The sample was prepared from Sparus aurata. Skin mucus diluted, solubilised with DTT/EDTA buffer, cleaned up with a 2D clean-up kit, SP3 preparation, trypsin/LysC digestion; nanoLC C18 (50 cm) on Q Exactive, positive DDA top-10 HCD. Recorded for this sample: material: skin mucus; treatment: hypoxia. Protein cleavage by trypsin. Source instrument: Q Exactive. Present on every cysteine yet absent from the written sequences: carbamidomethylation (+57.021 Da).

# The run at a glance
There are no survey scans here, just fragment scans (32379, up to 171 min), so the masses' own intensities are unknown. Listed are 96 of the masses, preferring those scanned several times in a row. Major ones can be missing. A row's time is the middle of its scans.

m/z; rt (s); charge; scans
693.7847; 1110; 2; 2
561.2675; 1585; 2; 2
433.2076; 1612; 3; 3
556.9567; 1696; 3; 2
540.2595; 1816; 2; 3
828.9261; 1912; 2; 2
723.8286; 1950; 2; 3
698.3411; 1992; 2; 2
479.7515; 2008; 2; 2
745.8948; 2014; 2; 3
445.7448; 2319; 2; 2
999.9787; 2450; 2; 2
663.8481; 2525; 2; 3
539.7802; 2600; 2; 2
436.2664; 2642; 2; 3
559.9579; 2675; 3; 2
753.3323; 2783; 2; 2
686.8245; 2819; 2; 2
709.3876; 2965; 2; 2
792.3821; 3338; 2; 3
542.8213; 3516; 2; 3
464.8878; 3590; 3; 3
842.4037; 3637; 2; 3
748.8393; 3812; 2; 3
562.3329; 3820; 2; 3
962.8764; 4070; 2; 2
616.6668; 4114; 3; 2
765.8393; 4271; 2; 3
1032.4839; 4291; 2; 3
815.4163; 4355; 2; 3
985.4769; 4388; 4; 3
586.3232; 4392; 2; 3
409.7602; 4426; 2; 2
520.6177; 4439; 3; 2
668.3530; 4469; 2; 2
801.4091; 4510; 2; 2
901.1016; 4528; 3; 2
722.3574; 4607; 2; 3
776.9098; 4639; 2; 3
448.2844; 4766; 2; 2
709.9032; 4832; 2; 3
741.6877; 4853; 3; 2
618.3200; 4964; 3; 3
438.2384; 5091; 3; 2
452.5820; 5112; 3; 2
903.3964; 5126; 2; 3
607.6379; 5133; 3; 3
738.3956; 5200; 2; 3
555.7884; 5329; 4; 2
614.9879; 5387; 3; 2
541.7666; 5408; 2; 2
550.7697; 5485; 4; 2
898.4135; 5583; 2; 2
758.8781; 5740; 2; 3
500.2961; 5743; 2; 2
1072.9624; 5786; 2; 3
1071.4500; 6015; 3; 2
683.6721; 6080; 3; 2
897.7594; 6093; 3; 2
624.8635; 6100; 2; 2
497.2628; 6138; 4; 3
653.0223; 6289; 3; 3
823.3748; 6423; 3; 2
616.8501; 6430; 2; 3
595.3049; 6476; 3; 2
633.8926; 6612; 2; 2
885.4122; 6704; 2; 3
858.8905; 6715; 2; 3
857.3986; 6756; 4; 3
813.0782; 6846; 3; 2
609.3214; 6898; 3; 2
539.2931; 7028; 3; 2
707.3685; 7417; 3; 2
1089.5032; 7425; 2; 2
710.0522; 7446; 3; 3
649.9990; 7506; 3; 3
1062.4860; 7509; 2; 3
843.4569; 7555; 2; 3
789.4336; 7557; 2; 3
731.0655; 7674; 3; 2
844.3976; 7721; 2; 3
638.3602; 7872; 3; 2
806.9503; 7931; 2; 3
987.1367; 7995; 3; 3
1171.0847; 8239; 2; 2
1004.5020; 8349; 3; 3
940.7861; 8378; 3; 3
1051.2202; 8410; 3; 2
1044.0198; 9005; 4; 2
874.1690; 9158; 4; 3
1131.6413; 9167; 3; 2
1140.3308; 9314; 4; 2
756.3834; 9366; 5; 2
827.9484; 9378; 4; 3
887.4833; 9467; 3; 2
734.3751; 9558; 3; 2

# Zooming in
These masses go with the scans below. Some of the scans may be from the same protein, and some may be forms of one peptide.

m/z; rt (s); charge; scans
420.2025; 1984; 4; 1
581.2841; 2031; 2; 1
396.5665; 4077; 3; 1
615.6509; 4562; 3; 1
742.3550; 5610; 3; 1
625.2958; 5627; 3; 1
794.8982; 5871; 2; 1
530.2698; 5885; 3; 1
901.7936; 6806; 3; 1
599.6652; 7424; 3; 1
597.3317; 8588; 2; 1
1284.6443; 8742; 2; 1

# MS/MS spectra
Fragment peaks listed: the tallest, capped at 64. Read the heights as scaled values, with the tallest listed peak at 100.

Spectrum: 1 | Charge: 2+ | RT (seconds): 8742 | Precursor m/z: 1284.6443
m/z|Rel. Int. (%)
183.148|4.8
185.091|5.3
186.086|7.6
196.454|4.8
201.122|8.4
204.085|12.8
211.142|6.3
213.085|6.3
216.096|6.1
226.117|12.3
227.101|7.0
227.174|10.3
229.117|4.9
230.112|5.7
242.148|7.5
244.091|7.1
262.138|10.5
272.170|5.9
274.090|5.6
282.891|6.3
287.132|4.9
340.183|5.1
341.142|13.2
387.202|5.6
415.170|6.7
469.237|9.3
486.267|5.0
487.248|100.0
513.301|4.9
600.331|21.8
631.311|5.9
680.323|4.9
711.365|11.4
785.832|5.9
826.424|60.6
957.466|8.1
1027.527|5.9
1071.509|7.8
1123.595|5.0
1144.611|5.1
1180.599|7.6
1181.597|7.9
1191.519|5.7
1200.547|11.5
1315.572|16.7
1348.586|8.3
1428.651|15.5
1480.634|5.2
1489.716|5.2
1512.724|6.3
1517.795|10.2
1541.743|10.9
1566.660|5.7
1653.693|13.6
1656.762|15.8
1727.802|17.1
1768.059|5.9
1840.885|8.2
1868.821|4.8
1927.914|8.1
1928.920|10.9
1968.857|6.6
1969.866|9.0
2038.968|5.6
Peaks accounted for: y2 262.138; y4 487.248; y5 600.331; y7 826.424; y8 957.466; y9 1071.509; y10 1200.547; y11 1315.572; y12 1428.651; y13 1541.743; y14 1656.762; y15 1727.802; y16 1840.885; y17 1927.914; b2 227.174; b5 513.301; b10 1027.527; y4-H2O 469.237; b7-NH3 711.365; b11-NH3 1123.595; internal-LP-CO 183.148; internal-AN 186.086; internal-SL 201.122; internal-LP 211.142; internal-NT 216.096; internal-PQ 226.117; internal-PE 227.101; internal-DL 229.117; internal-TQ 230.112; internal-EN 244.091; internal-ANT 287.132; internal-PEL 340.183; internal-PQD 341.142; internal-PELPQD 680.323; y17 iso1 1928.920
Best match: LLANTQSLADLLDENMPELPQDK, probability 0.99
Source protein: Regulator of nonsense transcripts 2 (UPF2, A0A671Y960)

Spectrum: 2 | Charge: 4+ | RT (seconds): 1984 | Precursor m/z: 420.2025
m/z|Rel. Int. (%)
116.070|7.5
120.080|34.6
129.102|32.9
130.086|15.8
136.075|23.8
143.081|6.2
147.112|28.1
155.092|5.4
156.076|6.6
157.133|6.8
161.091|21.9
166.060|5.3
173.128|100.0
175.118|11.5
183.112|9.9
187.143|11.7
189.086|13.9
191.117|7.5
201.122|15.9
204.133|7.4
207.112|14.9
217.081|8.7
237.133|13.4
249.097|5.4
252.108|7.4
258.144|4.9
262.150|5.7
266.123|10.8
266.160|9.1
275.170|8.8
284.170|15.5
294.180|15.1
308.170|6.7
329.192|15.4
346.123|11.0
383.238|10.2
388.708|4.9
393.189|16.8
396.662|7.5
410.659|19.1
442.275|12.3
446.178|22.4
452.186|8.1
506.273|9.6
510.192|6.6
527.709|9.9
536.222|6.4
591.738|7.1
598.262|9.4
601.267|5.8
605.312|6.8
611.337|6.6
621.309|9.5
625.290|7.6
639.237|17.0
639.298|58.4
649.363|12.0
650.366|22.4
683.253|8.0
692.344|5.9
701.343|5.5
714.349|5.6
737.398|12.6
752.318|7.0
Peaks accounted for: y1 147.112; y2 284.170; y3 383.238; b2 266.123; b4 452.186; b6 683.253; b7++ 410.659; b8++ 446.178; b9++ 527.709; b10++ 591.738; y1-H2O 129.102; y1-NH3 130.086; y2-H2O 266.160; b2-NH3 249.097; Imm-Y 136.075
Best match: HQADACHAYQIVHK, probability 0.99
Source protein: Legumain (LGMN, A0A671XDK9)

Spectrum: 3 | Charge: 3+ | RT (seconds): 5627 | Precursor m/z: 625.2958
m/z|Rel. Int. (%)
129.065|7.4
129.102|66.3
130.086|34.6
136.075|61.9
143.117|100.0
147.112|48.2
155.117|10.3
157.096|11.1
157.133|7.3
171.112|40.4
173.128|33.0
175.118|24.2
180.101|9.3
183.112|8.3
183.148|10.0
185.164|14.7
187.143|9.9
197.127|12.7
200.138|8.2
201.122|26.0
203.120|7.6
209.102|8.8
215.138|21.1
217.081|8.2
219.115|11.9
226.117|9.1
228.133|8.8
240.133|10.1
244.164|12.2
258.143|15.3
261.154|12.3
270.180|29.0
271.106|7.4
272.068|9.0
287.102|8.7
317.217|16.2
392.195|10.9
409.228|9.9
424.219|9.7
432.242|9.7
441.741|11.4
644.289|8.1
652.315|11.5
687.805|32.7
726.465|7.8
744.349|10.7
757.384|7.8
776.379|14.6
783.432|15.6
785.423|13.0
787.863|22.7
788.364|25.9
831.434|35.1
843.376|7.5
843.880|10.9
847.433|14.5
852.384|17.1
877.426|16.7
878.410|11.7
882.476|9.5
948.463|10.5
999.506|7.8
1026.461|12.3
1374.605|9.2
Peaks accounted for: y1 147.112; y3 317.217; y4 432.242; y8 1026.461; y10++ 644.289; y11 1374.605; y11++ 687.805; y12++ 744.349; y13++ 787.863; y14++ 852.384; b2 171.112; y1-H2O 129.102; y1-NH3 130.086; y14-H2O++ 843.376; a2 143.117; Imm-Y 136.075; y13++ iso1 788.364; y14-H2O++ iso1 843.880
Best match: GLESISNFYCRDDGLK, probability 0.99
Source protein: Uncharacterized protein (LOC115573999, A0A671WVG5)

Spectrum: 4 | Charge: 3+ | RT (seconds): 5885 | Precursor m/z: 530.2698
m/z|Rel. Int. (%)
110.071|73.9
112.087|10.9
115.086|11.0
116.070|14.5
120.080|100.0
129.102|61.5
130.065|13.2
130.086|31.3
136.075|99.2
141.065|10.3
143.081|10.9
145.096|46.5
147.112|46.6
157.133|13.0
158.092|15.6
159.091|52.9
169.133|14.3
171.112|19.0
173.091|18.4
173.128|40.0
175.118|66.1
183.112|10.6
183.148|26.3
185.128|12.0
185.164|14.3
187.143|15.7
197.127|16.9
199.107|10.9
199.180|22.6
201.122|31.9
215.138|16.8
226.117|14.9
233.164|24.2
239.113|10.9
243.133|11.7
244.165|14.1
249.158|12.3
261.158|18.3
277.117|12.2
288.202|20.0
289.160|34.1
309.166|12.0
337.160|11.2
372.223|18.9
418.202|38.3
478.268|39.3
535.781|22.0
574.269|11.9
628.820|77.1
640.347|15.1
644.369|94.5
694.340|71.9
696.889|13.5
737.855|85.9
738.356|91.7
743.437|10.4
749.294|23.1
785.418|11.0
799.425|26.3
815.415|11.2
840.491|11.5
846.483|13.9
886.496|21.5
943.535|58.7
Peaks accounted for: y1 175.118; y2 289.160; y3 418.202; y5 644.369; y6 743.437; y6++ 372.223; y7 840.491; y9++ 535.781; y12++ 738.356; b2 261.158; b6 749.294; y1-NH3 158.092; a2 233.164; Imm-R-NH3 112.087; Imm-F 120.080
Best match: IFEEDDPVLIENR, probability 0.90
Source protein: Uncharacterized protein (LOC115573999, A0A671WVG5)

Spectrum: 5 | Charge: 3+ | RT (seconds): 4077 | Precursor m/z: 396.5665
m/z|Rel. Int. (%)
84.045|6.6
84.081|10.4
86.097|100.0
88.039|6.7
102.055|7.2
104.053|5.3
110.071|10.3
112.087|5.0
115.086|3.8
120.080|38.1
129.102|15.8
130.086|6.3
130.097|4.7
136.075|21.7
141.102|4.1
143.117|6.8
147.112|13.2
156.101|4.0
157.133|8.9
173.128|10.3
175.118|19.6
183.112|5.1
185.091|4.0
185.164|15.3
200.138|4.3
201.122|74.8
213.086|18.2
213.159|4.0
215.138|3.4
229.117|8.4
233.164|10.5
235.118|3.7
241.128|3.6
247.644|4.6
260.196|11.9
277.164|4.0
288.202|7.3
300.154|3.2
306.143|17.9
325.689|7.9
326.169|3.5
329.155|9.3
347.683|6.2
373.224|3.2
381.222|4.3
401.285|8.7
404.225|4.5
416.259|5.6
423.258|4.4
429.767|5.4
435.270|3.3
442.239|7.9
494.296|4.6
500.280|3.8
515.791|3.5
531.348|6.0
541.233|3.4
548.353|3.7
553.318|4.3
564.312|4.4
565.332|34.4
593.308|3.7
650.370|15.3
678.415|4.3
Peaks accounted for: y1 175.118; y2 288.202; y4 416.259; y5 553.318; y5++ 277.164; y6 650.370; y6++ 325.689; b2 213.159; a2 185.164; internal-LPD 326.169; Imm-L/I 86.097; Imm-D 88.039; Imm-H 110.071; Imm-R-NH3 112.087
Best match: VLPDLPHAGLR, probability 0.99
Source protein: Tight junction protein 3 (tjp3, A0A671U5G7)
Another precursor seems to contribute: DIAAYIK (2+, m/z 397.23): y1 147.112; b2 229.117; y2 260.196; b3 300.154; y3 423.258; y4 494.296; y5 565.332; y6 678.415

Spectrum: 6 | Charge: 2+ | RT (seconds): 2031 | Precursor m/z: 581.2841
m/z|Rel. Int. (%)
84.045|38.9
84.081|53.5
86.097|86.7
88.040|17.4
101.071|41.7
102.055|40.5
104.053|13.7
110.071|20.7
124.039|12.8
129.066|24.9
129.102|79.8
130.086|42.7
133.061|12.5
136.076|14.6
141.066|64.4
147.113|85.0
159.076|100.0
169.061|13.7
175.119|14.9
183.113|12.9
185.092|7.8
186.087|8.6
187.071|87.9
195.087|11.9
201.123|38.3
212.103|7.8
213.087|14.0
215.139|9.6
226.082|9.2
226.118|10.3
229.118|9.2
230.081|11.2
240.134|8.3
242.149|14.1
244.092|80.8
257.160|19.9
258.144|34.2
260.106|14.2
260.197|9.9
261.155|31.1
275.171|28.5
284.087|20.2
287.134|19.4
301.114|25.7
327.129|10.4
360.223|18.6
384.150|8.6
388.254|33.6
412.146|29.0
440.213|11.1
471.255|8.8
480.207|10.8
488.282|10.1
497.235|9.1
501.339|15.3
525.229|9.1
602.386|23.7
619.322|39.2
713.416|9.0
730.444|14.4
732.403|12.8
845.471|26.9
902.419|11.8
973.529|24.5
Peaks accounted for: y1 147.113; y2 261.155; y3 360.223; y4 488.282; y5 619.322; y6 732.403; b2 187.071; y1-H2O 129.102; y1-NH3 130.086; y4-NH3 471.255; b2-H2O 169.061; b3-H2O 284.087; b4-H2O 412.146; b5-H2O 525.229; a1 102.055; a2 159.076; internal-GDQ 301.114; Imm-E-H2O 84.045; Imm-K-NH3 84.081; Imm-L/I 86.097; Imm-D 88.040; Imm-Q 101.071; Imm-M 104.053
Best match: EGDQIMQVNK, probability 0.99
Source protein: Tight junction protein 3 (tjp3, A0A671U5G7)

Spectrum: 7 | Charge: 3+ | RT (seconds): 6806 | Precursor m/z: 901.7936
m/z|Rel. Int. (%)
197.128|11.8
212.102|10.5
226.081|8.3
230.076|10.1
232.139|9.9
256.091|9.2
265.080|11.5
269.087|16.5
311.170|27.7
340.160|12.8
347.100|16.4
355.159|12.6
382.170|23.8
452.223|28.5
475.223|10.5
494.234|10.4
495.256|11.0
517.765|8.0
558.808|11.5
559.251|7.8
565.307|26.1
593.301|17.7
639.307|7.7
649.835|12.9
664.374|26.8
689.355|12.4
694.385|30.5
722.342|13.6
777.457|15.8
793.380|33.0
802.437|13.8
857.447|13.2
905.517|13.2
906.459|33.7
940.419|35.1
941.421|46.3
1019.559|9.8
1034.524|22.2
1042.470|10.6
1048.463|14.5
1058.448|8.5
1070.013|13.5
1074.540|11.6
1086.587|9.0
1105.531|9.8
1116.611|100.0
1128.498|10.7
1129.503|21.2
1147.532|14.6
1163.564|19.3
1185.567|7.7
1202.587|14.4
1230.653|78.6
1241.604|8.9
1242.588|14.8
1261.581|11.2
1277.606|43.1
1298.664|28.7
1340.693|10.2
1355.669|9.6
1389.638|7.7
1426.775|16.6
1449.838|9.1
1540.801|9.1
Peaks accounted for: y2 232.139; y4 452.223; y5 565.307; y6 664.374; y7 777.457; y8 905.517; y9 1019.559; y10 1116.611; y10++ 558.808; y11 1230.653; y13 1426.775; b4 494.234; b5 593.301; b6 722.342; b7 793.380; b8 906.459; b9 1034.524; b9++ 517.765; b10 1163.564; b11 1277.606; b11++ 639.307; internal-PV 197.128; internal-NP 212.102; internal-NPV 311.170; internal-PNQ 340.160
Best match: NLEHVEALQENPVNPNQIVIGYGR, probability 0.90
Source protein: LLGL scribble cell polarity complex component 2 (LLGL2, A0A671VEN7)
Another precursor seems to contribute: GECVLISTPPFYECK (2+, m/z 900.42): b3 347.100; b5 559.251; y7 940.419; y9 1128.498

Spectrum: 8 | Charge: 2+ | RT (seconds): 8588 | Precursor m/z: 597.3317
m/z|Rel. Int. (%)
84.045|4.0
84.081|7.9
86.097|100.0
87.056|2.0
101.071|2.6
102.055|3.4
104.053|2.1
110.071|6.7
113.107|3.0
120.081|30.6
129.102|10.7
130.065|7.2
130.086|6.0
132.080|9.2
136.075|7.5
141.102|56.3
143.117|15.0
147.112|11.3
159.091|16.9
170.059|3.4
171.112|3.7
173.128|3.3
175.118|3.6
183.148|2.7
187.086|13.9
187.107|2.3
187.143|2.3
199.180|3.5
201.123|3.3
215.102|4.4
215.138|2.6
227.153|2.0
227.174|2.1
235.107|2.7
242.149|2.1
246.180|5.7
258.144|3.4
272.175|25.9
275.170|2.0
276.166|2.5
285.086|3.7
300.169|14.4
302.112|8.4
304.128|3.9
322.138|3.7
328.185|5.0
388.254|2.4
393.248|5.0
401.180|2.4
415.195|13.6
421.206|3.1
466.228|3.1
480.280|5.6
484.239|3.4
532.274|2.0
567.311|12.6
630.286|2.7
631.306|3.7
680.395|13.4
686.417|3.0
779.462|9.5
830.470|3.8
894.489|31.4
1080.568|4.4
Peaks accounted for: y1 147.112; y2 246.180; y3 393.248; y4 480.280; y5 567.311; y6 680.395; y7 779.462; y8 894.489; y9 1080.568; b2 300.169; b3 415.195; y1-H2O 129.102; y1-NH3 130.086; y9-NH3++ 532.274; a2 272.175; internal-IS-CO 173.128; internal-DV-CO 187.107; internal-IS 201.123; internal-DV 215.102; internal-SF 235.107; internal-WD 302.112; internal-SSF-H2O 304.128; internal-SSF 322.138; internal-DVI 328.185; internal-WDV 401.180; internal-SSFV 421.206; Imm-K-NH3 84.081; Imm-L/I 86.097; Imm-F 120.081; Imm-W 159.091
Best match: LWDVISSFVK, probability 0.99
Source protein: Uncharacterized protein (LOC115573999, A0A671WVG5)

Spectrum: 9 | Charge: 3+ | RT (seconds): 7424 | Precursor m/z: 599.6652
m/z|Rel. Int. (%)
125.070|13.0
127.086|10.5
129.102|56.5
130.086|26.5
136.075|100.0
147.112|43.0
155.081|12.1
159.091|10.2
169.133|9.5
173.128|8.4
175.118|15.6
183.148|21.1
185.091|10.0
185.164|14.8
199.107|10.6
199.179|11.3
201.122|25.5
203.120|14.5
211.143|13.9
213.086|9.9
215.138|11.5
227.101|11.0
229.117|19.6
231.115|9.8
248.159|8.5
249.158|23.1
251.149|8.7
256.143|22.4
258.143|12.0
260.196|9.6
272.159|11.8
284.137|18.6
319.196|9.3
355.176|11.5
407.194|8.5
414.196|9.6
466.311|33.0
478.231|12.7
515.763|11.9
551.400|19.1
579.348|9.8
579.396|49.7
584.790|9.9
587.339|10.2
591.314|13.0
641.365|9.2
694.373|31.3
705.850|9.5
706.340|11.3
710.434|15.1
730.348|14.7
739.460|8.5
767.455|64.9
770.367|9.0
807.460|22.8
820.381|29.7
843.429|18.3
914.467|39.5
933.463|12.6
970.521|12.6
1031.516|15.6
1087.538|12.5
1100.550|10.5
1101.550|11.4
Peaks accounted for: y1 147.112; y3 407.194; y4 478.231; y5 591.314; y6 706.340; y7 820.381; y8 933.463; y9++ 515.763; y10 1087.538; b4 466.311; b5 579.396; b6 710.434; b7 767.455; y1-H2O 129.102; y1-NH3 130.086; y2-H2O 258.143; b3-H2O++ 175.118; a5 551.400; a7 739.460; internal-NDIA 414.196
Best match: RPIVIMGPLNDIAMEK, probability 0.99
Source protein: Tight junction protein 3 (tjp3, A0A671U5G7)

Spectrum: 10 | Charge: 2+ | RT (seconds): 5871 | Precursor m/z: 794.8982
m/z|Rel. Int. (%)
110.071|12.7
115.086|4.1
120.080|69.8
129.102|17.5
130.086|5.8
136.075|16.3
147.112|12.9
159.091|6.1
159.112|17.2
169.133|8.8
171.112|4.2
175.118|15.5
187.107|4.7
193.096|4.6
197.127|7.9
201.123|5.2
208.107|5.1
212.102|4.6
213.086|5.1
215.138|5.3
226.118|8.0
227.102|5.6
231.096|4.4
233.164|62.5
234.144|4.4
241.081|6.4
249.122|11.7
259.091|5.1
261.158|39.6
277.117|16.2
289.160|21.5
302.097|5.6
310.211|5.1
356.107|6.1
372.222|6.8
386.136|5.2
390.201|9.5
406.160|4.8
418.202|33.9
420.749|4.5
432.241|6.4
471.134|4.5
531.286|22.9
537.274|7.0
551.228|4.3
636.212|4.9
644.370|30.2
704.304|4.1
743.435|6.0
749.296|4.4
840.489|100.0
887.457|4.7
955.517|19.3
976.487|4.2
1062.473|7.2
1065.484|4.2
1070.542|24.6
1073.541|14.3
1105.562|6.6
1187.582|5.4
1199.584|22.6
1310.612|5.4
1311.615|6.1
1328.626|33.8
Same neutral mass as scan 4, at another charge and at about the same time. Shared peaks include scan 4's b6, y1, y2, y3, y5, y6, y6++ and y7.
Peaks accounted for: y1 175.118; y2 289.160; y3 418.202; y4 531.286; y5 644.370; y6 743.435; y6++ 372.222; y7 840.489; y7++ 420.749; y8 955.517; y9 1070.542; y10 1199.584; y11 1328.626; b2 261.158; b3 390.201; b6 749.296; y11-H2O 1310.612; a2 233.164; internal-PV-CO 169.133; internal-PV 197.127; internal-DP 213.086; internal-EE-CO 231.096; internal-EE-H2O 241.081; internal-FE-CO 249.122; internal-EE 259.091; internal-FE 277.117; internal-PVL 310.211; internal-FEE 406.160; Imm-F 120.080; y11-H2O iso1 1311.615
Best match: IFEEDDPVLIENR, probability 0.99
Source protein: Uncharacterized protein (LOC115573999, A0A671WVG5)

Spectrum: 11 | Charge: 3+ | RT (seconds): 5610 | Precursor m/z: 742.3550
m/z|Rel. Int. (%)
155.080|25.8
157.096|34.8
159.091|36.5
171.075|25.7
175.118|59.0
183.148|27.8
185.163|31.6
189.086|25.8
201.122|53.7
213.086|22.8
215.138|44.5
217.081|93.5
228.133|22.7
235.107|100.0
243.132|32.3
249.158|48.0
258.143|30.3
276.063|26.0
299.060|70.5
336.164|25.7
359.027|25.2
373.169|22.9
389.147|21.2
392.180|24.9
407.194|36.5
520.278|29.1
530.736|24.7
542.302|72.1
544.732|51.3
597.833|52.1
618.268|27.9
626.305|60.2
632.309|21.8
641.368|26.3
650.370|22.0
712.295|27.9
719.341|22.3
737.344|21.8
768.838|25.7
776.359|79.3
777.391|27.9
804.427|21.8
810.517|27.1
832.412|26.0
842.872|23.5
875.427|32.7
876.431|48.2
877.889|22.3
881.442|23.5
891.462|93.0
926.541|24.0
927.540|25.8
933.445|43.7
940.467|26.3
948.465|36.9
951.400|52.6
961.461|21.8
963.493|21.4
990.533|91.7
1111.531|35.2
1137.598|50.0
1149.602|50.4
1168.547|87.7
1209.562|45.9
Peaks accounted for: y1 175.118; y5 542.302; y6 641.368; y7 804.427; y8 891.462; y9 990.533; y10 1137.598; b6 618.268; b9 951.400; b10++ 544.732; internal-KDE 373.169
Best match: SSAKDEDAFHFVSYVPVNGR, probability 0.90
Source protein: Ubiquitin carboxyl-terminal hydrolase (UCHL5, A0A671VQX5)

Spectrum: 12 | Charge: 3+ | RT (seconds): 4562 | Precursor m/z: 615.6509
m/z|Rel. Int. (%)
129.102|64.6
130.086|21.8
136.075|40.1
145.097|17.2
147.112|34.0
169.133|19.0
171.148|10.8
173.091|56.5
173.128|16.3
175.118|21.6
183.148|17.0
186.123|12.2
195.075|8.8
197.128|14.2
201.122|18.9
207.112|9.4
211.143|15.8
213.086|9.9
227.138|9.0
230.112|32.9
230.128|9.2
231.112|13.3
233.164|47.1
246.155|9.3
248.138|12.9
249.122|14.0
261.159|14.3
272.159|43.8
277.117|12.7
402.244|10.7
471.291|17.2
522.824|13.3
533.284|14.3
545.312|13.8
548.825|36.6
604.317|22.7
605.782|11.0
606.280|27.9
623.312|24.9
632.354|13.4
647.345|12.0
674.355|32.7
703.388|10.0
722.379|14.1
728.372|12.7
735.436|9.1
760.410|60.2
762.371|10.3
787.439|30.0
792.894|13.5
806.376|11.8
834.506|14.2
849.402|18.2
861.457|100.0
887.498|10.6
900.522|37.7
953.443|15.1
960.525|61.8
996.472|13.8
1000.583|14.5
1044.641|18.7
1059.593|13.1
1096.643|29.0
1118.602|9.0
Against scan 4, the neutral mass is about 256.14 Da heavier. Recurring here: that scan's b2. Shifted by that mass: that scan's y2 to 545.312 (y4 here), y3 to 674.355 (y5 here), y5 to 900.522 (y7 here), y7 to 1096.643 (y9 here).
Peaks accounted for: y1 147.112; y4 545.312; y5 674.355; y6 787.439; y7 900.522; y9 1096.643; y9++ 548.825; y12++ 728.372; y13++ 792.894; b2 261.159; y1-H2O 129.102; y1-NH3 130.086; a2 233.164
Best match: IFEEDDPVLIENRQK, probability 0.99
Source protein: Uncharacterized protein (LOC115573999, A0A671WVG5)
Another precursor seems to contribute: TAVVTGAVMGIGR (2+, m/z 616.34): b2 173.091; y1 175.118; b3 272.159; y4 402.244; y5 533.284; y6 632.354; y7 703.388; y8 760.410; y9 861.457; y10 960.525; y11 1059.593

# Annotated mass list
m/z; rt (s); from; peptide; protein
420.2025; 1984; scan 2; HQADACHAYQIVHK; LGMN
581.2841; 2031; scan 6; EGDQIMQVNK; tjp3
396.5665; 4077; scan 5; VLPDLPHAGLR; tjp3
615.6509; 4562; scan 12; IFEEDDPVLIENRQK; Uncharacterized protein (A0A671WVG5)
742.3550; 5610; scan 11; SSAKDEDAFHFVSYVPVNGR; UCHL5
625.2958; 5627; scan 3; GLESISNFYCRDDGLK; Uncharacterized protein (A0A671WVG5)
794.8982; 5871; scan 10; IFEEDDPVLIENR; Uncharacterized protein (A0A671WVG5)
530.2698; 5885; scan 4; IFEEDDPVLIENR; Uncharacterized protein (A0A671WVG5)
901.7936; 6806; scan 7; NLEHVEALQENPVNPNQIVIGYGR; LLGL2
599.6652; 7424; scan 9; RPIVIMGPLNDIAMEK; tjp3
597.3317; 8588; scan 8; LWDVISSFVK; Uncharacterized protein (A0A671WVG5)
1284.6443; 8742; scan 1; LLANTQSLADLLDENMPELPQDK; UPF2

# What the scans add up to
- Scans 3, 4, 8, 10 and 12: 4 peptides of Uncharacterized protein (LOC115573999, A0A671WVG5). These scans cover residues 177-191 and 484-509 of its 695 residues.
- Scans 5, 6 and 9: 3 peptides of Tight junction protein 3 (tjp3, A0A671U5G7). These scans cover residues 471-481, 738-747 and 927-942 of its 1339 residues.